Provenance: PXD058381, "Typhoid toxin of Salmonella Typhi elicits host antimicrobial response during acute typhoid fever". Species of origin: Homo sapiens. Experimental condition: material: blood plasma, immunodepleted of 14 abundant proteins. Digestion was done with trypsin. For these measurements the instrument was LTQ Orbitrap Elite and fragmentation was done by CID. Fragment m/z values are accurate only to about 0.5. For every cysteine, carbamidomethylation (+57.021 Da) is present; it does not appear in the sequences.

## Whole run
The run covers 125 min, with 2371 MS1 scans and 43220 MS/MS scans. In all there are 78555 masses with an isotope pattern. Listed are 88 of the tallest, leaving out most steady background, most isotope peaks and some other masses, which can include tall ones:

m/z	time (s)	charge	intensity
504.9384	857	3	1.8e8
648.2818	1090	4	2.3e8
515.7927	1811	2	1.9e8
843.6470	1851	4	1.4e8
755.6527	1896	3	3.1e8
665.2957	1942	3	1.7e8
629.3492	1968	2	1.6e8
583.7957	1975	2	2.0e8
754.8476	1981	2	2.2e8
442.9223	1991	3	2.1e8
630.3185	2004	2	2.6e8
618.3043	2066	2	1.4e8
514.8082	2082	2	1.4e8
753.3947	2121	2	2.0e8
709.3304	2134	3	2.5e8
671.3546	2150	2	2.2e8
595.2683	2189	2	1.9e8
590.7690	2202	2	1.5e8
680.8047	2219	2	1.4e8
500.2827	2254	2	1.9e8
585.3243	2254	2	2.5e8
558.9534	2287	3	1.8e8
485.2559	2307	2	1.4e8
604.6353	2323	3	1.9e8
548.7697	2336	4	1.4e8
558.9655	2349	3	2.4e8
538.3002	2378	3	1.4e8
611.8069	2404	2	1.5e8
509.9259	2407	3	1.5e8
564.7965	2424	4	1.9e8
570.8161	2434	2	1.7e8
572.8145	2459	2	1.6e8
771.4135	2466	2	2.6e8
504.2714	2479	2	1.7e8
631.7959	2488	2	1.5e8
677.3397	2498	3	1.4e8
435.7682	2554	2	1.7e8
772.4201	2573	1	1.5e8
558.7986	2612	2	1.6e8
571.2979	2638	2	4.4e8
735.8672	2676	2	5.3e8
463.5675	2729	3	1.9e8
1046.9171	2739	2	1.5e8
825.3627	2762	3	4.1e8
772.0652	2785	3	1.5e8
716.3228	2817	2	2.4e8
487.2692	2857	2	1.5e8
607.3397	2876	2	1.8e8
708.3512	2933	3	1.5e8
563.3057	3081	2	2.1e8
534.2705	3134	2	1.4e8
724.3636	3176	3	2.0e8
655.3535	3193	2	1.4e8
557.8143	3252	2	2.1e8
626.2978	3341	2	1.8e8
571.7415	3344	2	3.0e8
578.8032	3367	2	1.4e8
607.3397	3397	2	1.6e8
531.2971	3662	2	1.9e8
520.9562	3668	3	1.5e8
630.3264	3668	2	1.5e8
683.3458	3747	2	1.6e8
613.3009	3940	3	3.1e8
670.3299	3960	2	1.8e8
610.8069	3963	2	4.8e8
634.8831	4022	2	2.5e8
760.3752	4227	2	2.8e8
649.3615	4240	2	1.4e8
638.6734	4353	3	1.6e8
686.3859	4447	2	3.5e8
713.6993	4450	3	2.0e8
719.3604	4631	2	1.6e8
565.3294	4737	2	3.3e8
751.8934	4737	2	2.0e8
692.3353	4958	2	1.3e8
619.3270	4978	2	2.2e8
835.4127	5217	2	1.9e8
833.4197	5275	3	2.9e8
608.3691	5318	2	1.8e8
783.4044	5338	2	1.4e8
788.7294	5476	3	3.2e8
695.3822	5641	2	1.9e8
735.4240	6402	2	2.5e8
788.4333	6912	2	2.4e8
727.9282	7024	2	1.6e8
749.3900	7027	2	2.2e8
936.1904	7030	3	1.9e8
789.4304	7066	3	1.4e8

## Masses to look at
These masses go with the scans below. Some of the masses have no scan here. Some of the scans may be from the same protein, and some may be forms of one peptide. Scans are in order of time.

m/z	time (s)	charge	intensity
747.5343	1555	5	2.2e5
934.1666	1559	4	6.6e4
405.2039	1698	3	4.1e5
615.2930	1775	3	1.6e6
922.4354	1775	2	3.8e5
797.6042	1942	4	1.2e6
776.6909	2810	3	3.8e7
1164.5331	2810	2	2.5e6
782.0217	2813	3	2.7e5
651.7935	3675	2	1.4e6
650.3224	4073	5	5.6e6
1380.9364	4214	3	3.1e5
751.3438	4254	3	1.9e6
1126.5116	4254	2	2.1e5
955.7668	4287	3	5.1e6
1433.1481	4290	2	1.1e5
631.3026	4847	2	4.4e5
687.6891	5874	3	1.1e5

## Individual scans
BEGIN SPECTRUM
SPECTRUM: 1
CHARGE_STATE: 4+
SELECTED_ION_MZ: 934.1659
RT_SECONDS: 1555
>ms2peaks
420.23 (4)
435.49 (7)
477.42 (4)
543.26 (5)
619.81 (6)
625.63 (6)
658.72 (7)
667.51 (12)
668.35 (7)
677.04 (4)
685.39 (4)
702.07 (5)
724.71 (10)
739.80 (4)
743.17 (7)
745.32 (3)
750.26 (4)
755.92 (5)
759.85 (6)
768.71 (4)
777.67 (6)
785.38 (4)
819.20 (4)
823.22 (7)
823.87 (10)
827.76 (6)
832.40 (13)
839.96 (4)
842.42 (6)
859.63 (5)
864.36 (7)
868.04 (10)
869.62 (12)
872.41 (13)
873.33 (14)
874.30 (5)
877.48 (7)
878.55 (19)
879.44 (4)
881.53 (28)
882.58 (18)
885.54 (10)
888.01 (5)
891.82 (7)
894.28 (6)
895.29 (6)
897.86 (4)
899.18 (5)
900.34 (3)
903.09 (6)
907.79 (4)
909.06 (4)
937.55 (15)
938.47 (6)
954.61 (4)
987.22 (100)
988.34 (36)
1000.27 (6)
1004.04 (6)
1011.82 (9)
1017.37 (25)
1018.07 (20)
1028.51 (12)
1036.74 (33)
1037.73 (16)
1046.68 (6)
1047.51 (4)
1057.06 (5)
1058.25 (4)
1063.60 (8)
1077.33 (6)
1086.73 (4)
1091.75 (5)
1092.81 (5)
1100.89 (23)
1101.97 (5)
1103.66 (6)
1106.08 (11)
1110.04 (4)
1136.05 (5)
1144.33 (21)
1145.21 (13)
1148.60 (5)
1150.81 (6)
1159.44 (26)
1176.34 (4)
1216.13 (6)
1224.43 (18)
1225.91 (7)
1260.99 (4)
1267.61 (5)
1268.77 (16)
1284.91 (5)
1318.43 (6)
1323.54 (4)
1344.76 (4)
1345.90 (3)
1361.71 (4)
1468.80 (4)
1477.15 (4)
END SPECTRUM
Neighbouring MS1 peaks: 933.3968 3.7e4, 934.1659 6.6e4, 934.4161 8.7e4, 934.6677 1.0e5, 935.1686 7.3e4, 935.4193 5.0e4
Peaks accounted for:
  1361.71 y12
  937.55 y16 2+
  987.22 y17 2+
  1036.74 y18 2+
  1100.89 y19 2+
  1144.33 y20 2+
  1224.43 y21 2+
  1267.61 y22 2+
  1017.37 y27 3+
  420.23 b3
  724.71 b12 2+
  881.53 b15 2+
  1028.51 b8-H2O or b26 3+
Best hit: CVCKHPYTGPSCSQVVPVCRPNPCQNGATCSR - 99%

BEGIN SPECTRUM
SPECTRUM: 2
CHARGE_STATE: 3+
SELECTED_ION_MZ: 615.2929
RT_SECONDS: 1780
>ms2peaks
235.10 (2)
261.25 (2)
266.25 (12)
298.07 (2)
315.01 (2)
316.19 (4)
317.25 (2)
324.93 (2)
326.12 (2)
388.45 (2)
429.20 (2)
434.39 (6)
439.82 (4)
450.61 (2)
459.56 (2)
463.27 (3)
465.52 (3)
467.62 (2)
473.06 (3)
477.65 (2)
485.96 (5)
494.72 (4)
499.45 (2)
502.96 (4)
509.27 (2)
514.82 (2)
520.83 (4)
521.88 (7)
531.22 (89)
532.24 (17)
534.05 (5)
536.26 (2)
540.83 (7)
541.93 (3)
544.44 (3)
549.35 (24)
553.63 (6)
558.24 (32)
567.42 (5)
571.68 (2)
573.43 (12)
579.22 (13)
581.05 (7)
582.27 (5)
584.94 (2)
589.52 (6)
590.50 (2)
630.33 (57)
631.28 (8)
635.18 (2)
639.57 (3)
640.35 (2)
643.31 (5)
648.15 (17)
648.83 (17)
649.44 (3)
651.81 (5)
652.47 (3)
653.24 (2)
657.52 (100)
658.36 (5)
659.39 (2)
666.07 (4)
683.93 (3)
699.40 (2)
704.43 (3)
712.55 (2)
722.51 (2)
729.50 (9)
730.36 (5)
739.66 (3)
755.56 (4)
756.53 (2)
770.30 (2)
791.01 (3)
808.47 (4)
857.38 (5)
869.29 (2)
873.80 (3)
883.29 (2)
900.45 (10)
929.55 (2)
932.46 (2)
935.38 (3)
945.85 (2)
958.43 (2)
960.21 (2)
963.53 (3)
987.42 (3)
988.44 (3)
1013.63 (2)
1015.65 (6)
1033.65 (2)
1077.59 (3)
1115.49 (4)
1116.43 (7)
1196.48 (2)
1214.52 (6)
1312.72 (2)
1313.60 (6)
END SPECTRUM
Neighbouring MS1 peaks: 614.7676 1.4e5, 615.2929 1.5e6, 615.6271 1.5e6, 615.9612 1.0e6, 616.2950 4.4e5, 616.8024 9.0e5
Peaks accounted for:
  531.22 y4
  266.25 y4 2+
  630.33 y5
  729.50 y6
  857.38 y7
  235.10 b2
  900.45 b8
  987.42 b9
  1115.49 b10
  558.24 b10 2+
  1214.52 b11
  1313.60 b12
  657.52 b12 2+
  549.35 b10-H2O 2+
  1196.48 b11-H2O
  648.15 b12-H2O 2+
  532.24 y4 isotope
  631.28 y5 isotope
Best hit: HPYTGPSCSQVVPVCR - 99%

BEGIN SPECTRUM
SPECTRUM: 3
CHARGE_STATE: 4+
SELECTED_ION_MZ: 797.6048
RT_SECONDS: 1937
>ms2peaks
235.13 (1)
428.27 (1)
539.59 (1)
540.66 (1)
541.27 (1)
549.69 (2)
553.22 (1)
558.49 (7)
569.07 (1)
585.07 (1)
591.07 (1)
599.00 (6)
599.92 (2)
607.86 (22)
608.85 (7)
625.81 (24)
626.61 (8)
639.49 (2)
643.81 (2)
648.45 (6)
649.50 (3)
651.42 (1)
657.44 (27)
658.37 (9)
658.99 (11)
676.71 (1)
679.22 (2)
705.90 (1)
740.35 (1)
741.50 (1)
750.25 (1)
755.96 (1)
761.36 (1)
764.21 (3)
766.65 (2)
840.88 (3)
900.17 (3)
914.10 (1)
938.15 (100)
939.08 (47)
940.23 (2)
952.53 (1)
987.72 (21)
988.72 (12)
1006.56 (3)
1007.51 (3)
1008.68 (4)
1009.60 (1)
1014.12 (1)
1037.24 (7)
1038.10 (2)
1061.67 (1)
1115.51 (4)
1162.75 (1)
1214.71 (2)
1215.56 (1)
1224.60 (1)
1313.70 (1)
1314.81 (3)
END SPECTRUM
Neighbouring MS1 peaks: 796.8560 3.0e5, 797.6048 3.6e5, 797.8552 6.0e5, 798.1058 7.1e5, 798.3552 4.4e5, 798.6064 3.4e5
Peaks accounted for:
  938.15 y16 2+
  625.81 y16 3+
  987.72 y17 2+
  658.99 y17 3+
  1037.24 y18 2+
  1115.51 b10
  558.49 b10 2+
  1214.71 b11
  607.86 b11 2+
  657.44 b12 2+
  1215.56 b11 isotope
Best hit: HPYTGPSCSQVVPVCRPNPCQN(deam)GATCSR - 35%

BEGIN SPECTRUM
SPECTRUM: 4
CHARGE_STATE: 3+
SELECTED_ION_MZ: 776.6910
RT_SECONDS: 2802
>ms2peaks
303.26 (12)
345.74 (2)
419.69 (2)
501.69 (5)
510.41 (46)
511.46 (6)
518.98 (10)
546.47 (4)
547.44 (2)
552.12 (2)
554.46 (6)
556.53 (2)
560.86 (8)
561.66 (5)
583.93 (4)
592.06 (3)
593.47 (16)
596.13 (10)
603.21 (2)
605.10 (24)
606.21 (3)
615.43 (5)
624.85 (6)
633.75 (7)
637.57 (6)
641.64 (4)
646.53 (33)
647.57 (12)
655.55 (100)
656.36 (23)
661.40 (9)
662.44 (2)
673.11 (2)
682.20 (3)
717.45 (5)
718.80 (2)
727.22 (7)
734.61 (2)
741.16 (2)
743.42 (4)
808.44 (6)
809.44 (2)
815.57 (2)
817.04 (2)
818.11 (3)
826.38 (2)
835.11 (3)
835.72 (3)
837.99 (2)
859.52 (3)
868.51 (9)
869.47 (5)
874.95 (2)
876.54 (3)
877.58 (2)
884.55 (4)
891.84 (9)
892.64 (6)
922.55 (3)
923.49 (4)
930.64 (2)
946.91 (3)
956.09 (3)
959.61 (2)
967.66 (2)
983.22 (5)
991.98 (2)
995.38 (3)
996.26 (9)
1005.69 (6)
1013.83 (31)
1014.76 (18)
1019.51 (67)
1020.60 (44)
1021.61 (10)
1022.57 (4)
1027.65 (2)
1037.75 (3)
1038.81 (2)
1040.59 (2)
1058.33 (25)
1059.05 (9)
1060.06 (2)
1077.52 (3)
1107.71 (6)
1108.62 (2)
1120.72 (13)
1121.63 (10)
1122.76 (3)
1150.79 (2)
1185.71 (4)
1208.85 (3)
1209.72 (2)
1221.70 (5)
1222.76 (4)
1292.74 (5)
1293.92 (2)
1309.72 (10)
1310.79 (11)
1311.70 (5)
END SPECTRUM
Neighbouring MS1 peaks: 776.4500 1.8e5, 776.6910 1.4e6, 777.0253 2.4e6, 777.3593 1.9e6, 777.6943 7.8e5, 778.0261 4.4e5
Peaks accounted for:
  303.26 y2
  661.40 y5
  808.44 y6
  922.55 y7
  1019.51 y8
  510.41 y8 2+
  1120.72 y9
  560.86 y9 2+
  1221.70 y10
  868.51 y14 2+
  1058.33 y18 2+
  593.47 b6
  876.54 b8
  518.98 b9 2+
  1107.71 b10
  554.46 b10 2+
  605.10 b11 2+
  1309.72 b12
  655.55 b12 2+
  891.84 b16 2+
  956.09 b17 2+
  1013.83 b18 2+
  1077.52 b19 2+
  596.13 b11-H2O 2+
  646.53 b12-H2O 2+
  809.44 y6 isotope
  877.58 b8 isotope
  1020.60 y8 isotope
  1108.62 b10 isotope
  1121.63 y9 isotope
  1222.76 y10 isotope
Best hit: GRPGPQPWCATTPNFDQDQR - 99%

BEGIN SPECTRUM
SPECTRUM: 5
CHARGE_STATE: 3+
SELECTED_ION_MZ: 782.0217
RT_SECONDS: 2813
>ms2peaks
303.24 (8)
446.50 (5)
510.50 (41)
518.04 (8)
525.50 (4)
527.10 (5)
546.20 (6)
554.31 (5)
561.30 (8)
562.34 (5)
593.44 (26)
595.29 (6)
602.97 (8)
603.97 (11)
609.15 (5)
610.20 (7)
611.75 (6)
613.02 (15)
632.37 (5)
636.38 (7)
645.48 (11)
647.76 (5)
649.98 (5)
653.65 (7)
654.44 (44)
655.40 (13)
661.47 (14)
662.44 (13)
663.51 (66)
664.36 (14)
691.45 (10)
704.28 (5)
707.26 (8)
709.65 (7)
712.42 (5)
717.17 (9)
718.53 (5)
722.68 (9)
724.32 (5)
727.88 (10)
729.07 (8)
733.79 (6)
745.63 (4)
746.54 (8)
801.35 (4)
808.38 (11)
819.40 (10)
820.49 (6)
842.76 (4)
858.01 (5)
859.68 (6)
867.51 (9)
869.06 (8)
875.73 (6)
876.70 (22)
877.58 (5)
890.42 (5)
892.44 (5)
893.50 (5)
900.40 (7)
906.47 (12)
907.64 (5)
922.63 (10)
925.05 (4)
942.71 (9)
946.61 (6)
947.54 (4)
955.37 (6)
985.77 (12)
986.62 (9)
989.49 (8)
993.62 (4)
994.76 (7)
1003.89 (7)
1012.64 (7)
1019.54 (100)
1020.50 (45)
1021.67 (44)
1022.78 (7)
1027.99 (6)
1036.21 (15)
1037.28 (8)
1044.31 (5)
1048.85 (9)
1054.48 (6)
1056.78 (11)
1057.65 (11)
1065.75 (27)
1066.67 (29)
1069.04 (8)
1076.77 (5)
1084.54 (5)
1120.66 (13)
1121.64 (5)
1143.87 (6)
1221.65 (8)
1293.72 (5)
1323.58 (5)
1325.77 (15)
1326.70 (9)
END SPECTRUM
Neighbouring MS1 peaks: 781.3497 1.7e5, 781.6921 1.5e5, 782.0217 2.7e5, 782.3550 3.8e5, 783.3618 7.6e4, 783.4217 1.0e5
Peaks accounted for:
  303.24 y2
  661.47 y5
  808.38 y6
  922.63 y7
  1019.54 y8
  510.50 y8 2+
  1120.66 y9
  1221.65 y10
  876.70 y14 2+
  593.44 b6
  613.02 b11 2+
  1325.77 b12
  663.51 b12 2+
  867.51 y14-H2O 2+
  603.97 b11-H2O 2+
  654.44 b12-H2O 2+
  1020.50 y8 isotope
  1121.64 y9 isotope
  1326.70 b12 isotope
Best hit: GRPGPQPW(ox)CATTPNFDQDQR - 45%; else GRP(ox)GPQPWCATTPNFDQDQR - 15%; else GRPGPQP(ox)WCATTPNFDQDQR - 10%

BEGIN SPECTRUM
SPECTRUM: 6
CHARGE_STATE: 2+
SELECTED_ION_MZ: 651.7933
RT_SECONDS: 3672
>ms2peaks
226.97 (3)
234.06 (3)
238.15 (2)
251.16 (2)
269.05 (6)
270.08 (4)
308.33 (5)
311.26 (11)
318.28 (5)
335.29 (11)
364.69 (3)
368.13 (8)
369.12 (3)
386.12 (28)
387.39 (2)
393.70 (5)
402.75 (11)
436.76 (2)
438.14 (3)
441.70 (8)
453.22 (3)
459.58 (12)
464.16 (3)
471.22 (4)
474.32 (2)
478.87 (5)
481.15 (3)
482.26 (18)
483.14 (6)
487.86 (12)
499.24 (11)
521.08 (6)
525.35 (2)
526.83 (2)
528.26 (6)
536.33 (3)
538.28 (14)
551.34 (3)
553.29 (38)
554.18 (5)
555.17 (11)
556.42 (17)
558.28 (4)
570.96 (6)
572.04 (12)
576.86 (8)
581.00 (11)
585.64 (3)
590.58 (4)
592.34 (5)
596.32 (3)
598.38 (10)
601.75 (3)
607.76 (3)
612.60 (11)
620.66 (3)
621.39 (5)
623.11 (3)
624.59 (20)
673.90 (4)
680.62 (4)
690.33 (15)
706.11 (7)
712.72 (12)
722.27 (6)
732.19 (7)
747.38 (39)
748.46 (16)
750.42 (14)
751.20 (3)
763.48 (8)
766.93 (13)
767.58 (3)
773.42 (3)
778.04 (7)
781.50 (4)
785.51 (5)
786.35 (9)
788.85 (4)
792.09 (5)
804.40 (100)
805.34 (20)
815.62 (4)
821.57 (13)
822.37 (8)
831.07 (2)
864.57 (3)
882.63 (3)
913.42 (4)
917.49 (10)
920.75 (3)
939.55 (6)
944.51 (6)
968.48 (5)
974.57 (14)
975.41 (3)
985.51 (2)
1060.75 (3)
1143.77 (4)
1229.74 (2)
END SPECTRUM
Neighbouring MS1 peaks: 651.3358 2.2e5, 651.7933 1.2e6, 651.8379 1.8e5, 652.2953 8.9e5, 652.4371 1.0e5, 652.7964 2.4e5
Peaks accounted for:
  335.29 y2
  553.29 y4
  690.33 y5
  747.38 y6
  804.40 y7
  917.49 y8
  459.58 y8 2+
  974.57 y9
  487.86 y9 2+
  581.00 y10 2+
  386.12 b3
  499.24 b4
  750.42 b7
  968.48 b9
  536.33 y4-NH3
  786.35 y7-H2O
  311.26 b2-H2O
  368.13 b3-H2O
  538.28 b5-H2O
  596.32 b6-NH3
  471.22 a4
  528.26 a5
  482.26 y3 or b4-NH3
  554.18 y4 isotope
  748.46 y6 isotope
  805.34 y7 isotope
  975.41 y9 isotope
Best hit: (fo)-NWGLGGHAFCR - 90%

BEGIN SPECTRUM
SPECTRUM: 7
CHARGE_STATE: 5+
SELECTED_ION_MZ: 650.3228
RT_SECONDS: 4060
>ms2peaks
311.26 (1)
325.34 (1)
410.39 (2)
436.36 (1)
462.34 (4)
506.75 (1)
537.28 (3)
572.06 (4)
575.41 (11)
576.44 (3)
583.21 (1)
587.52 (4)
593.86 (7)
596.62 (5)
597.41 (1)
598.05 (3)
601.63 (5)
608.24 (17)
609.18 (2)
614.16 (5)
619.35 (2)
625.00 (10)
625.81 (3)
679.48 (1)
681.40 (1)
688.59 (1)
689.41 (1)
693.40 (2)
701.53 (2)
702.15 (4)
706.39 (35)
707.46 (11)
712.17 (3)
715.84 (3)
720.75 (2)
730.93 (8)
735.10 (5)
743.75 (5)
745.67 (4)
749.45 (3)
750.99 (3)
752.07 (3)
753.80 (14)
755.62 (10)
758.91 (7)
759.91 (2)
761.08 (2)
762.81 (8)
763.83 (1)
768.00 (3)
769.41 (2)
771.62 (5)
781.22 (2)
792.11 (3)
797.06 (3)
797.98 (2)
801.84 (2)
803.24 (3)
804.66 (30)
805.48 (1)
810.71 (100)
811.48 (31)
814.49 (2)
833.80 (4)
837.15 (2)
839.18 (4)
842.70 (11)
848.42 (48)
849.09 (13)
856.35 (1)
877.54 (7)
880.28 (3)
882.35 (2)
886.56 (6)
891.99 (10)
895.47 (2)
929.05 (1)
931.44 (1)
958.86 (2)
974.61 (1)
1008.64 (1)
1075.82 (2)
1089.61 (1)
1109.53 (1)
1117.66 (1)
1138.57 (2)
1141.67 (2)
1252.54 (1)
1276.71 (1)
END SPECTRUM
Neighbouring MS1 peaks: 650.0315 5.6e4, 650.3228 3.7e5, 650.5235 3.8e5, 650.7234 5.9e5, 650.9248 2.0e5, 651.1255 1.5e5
Peaks accounted for:
  810.71 y7
  706.39 b13 2+
Best hit: SGMVSAYNLNRAFTWLGGSGGLPTNETTFAK - 60%

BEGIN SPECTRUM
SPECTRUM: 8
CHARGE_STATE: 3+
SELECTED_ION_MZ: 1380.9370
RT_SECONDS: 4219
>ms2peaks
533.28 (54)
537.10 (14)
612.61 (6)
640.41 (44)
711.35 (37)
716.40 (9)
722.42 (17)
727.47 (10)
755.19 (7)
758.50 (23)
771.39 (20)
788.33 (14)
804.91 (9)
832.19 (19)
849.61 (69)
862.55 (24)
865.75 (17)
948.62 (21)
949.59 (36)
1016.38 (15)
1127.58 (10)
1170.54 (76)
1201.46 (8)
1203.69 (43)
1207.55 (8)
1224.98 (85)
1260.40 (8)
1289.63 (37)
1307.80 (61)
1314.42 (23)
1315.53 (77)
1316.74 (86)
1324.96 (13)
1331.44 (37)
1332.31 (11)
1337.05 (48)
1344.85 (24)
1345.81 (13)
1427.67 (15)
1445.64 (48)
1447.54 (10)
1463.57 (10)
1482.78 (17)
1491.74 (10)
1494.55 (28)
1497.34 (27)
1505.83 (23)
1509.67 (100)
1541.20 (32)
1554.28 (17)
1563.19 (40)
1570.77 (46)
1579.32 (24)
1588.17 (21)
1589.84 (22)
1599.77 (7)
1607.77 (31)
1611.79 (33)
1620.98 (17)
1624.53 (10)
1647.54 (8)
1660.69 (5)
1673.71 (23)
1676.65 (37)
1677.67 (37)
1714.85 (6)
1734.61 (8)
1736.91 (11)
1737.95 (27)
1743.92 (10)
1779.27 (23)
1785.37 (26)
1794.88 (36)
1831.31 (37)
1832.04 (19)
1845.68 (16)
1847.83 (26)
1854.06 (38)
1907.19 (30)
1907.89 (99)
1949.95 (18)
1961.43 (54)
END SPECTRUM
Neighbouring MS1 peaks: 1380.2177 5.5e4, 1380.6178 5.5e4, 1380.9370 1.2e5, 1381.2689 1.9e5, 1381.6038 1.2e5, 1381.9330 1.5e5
Peaks accounted for:
  537.10 y4
  948.62 y9
  1509.67 y14
  755.19 y14 2+
  1624.53 y15
  1676.65 y31 2+
  1207.55 y33 3+
  1949.95 y35 2+
  788.33 b6
  1016.38 b8
  1734.61 y16-H2O
  771.39 b6-NH3
  1201.46 b10-NH3
  1445.64 b12-NH3
  1847.83 b16-NH3
  1736.91 b32-H2O 2+
Best hit: QLYDHMIDDSMICAGNLQKPGQDTCQGDSGGPLTCEK selected as M+1 - 30%; else QLYDHMIDDSMICAGN(deam)LQKPGQDTCQGDSGGPLTCEK - 15%; else QLYDHMIDDSMICAGNLQKPGQ(deam)DTCQGDSGGPLTCEK - 10%; else QLYDHMIDDSMICAGNLQ(deam)KPGQDTCQGDSGGPLTCEK - 5%

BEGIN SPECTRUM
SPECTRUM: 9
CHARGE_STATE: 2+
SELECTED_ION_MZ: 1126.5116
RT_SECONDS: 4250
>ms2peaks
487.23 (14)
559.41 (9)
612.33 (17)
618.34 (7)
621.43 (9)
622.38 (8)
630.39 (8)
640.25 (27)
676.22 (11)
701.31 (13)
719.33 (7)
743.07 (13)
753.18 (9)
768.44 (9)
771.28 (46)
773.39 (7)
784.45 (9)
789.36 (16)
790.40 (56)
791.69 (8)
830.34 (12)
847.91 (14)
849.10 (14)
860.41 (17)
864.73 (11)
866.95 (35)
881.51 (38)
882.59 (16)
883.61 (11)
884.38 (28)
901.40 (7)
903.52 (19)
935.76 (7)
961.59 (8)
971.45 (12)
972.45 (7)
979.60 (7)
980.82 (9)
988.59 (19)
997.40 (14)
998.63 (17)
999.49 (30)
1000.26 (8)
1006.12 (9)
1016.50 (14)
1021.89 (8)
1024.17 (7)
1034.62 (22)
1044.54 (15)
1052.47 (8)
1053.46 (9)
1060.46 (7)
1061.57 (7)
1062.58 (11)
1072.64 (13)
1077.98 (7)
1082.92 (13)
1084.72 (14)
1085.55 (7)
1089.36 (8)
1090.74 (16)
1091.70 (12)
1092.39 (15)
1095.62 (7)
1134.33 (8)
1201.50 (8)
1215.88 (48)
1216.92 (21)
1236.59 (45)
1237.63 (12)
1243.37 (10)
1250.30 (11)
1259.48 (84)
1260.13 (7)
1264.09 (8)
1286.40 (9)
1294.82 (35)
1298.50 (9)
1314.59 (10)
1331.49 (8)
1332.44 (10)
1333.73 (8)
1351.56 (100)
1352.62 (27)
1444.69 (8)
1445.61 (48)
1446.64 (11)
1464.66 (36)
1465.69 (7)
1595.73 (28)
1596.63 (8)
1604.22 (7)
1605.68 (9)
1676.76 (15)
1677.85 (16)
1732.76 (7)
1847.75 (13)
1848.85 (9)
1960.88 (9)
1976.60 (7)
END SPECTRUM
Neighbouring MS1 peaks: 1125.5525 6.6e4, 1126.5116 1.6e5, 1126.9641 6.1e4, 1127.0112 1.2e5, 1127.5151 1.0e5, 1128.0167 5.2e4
Peaks accounted for:
  559.41 y5
  630.39 y6
  790.40 y7
  903.52 y8
  1034.62 y9
  1236.59 y11
  1351.56 y12
  676.22 y12 2+
  1464.66 y13
  1595.73 y14
  866.95 y15 2+
  1006.12 y17 2+
  1062.58 y18 2+
  901.40 b7
  1016.50 b8
  612.33 y6-H2O
  773.39 y7-NH3
  640.25 b5-NH3
  771.28 b6-NH3
  884.38 b7-NH3
  999.49 b8-NH3
  1201.50 b10-NH3
  1331.49 b11-H2O
  1332.44 b11-NH3
  1444.69 b12-H2O
  1445.61 b12-NH3
  1605.68 b13-NH3
  1676.76 b14-NH3
  1960.88 b17-NH3
  1053.46 b18 2+ or y18-H2O 2+
  1847.75 y16 or b16-NH3
  1237.63 y11 isotope
  1352.62 y12 isotope
  1465.69 y13 isotope
  1596.63 y14 isotope
  1677.85 b14-NH3 isotope
Best hit: QLYDHMIDDSMICAGNLQK - 99%

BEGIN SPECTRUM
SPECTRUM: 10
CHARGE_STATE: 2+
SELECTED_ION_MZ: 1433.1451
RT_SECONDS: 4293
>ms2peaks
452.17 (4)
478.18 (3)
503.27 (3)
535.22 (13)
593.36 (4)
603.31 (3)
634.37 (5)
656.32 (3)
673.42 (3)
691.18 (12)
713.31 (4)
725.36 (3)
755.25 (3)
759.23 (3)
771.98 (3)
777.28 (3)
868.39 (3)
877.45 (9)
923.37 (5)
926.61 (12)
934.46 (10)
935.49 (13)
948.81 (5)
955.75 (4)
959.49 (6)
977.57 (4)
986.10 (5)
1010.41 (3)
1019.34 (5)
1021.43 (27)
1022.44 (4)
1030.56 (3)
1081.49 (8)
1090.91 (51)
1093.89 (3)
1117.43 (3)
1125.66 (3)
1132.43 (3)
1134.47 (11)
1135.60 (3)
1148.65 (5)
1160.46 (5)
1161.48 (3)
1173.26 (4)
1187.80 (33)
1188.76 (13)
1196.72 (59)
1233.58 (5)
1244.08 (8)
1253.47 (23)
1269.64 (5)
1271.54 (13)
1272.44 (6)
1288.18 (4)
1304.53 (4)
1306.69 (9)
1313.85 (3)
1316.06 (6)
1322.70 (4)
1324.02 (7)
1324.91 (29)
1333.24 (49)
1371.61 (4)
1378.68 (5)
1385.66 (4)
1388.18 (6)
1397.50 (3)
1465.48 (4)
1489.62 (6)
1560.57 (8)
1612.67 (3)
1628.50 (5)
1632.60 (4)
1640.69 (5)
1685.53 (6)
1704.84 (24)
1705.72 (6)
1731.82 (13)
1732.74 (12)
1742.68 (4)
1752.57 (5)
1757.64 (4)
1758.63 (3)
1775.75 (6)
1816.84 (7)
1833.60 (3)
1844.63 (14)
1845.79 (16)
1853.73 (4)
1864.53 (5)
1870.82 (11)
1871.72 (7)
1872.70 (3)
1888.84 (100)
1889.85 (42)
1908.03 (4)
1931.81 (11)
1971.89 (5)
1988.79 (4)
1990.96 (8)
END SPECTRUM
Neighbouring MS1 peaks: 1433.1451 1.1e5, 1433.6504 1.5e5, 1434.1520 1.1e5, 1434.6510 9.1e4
Peaks accounted for:
  535.22 y5
  634.37 y6
  691.18 y7
  877.45 y8
  934.46 y9
  1021.43 y10
  1134.47 y11
  1271.54 y12
  1560.57 y14
  1704.84 y16
  1888.84 y18
  1090.91 y21 2+
  1196.72 y23 2+
  1333.24 y25 2+
  977.57 b9
  1731.82 b16
  1844.63 b17
  1931.81 b18
  1988.79 b19
  673.42 y7-H2O
  1117.43 y11-NH3
  1870.82 y18-H2O
  1081.49 y21-H2O 2+
  1187.80 y23-H2O 2+
  725.36 b7-H2O
  959.49 b9-H2O
  1253.47 y12-H2O or y24 2+
  1022.44 y10 isotope
  1135.60 y11 isotope
  1272.44 y12 isotope
  1705.72 y16 isotope
  1732.74 b16 isotope
  1845.79 b17 isotope
  1889.85 y18 isotope
Best hit: TVCLPDGSFPSGSECHISGWGVTETGK - 99%

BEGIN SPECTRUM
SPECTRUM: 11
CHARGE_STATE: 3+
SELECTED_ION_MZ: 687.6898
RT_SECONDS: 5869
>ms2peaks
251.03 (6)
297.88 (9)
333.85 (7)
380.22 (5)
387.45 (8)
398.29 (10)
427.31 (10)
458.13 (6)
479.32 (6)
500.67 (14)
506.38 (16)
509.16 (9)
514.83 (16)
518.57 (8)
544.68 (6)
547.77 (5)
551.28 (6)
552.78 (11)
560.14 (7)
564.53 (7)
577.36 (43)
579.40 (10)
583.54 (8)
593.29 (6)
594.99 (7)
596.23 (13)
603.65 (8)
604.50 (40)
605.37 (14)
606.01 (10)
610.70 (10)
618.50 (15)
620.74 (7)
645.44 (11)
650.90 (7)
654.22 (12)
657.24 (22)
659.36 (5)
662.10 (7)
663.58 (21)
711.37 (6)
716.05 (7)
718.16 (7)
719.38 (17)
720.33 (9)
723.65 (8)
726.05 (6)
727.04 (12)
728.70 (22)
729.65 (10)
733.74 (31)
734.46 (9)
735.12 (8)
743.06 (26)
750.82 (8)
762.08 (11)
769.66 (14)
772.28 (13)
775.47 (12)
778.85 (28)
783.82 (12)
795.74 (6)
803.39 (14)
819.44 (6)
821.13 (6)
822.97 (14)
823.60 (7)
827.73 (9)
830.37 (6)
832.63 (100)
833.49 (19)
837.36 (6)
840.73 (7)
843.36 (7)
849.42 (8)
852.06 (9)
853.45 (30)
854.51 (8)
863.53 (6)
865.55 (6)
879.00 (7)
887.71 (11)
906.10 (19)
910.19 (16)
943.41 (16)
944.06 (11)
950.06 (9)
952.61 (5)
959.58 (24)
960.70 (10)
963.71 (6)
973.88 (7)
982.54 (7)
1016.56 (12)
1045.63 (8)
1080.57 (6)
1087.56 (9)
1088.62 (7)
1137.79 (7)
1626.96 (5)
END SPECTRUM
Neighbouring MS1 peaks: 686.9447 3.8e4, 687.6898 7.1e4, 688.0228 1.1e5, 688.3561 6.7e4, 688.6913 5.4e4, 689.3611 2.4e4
Peaks accounted for:
  506.38 y3
  577.36 y4
  853.45 y6
  427.31 y6 2+
  1016.56 y7
  1087.56 y8
  783.82 y12 2+
  832.63 y13 2+
  910.19 y15 2+
  659.36 b6
  1045.63 b10
  604.50 b11 2+
  743.06 b13 2+
  778.85 b14 2+
  887.71 b15 2+
  944.06 b16 2+
  380.22 b4-NH3
  733.74 b13-H2O 2+
  769.66 b14-H2O 2+
  854.51 y6 isotope
  1088.62 y8 isotope
Best hit: NKPGVYTDVAYYLAW(diox)IR - 90%

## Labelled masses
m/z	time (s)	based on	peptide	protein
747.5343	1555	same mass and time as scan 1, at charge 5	CVCKHPYTGPSCSQVVPVCRPNPCQNGATCSR	HABP2
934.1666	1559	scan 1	CVCKHPYTGPSCSQVVPVCRPNPCQNGATCSR	HABP2
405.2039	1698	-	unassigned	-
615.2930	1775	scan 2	HPYTGPSCSQVVPVCR	HABP2
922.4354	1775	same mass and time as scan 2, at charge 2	HPYTGPSCSQVVPVCR	HABP2
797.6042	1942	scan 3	HPYTGPSCSQVVPVCRPNPCQN(deam)GATCSR (only a guess)	HABP2, if the peptide is right
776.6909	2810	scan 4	GRPGPQPWCATTPNFDQDQR	F12
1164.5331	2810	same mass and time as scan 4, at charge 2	GRPGPQPWCATTPNFDQDQR	F12
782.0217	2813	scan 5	GRPGPQPW(ox)CATTPNFDQDQR (only a guess)	F12, if the peptide is right
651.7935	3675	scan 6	(fo)-NWGLGGHAFCR	F12
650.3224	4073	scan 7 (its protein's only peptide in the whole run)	SGMVSAYNLNRAFTWLGGSGGLPTNETTFAK (uncertain)	ARSH, if the peptide is right (rests on one peptide)
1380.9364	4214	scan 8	QLYDHMIDDSMICAGNLQKPGQDTCQGDSGGPLTCEK selected as M+1 (only a guess)	HABP2, if the peptide is right
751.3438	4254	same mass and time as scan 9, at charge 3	QLYDHMIDDSMICAGNLQK	HABP2
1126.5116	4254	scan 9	QLYDHMIDDSMICAGNLQK	HABP2
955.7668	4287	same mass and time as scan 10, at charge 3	TVCLPDGSFPSGSECHISGWGVTETGK	HABP2
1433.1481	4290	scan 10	TVCLPDGSFPSGSECHISGWGVTETGK	HABP2
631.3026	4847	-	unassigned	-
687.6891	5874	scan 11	NKPGVYTDVAYYLAW(diox)IR	F12

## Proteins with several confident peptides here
- Scans 1, 2, 9 and 10: 4 peptides of Factor VII-activating protease (HABP2, Q14520). These scans cover residues 136-167, 433-459 and 481-499 of its 560 residues. Scans 3 and 8 may belong here too.
- Scans 4, 6 and 11: 3 peptides of Coagulation factor XII (F12, P00748). These scans cover residues 65-84, 257-267 and 594-610 of its 615 residues. Scan 5 may belong here too.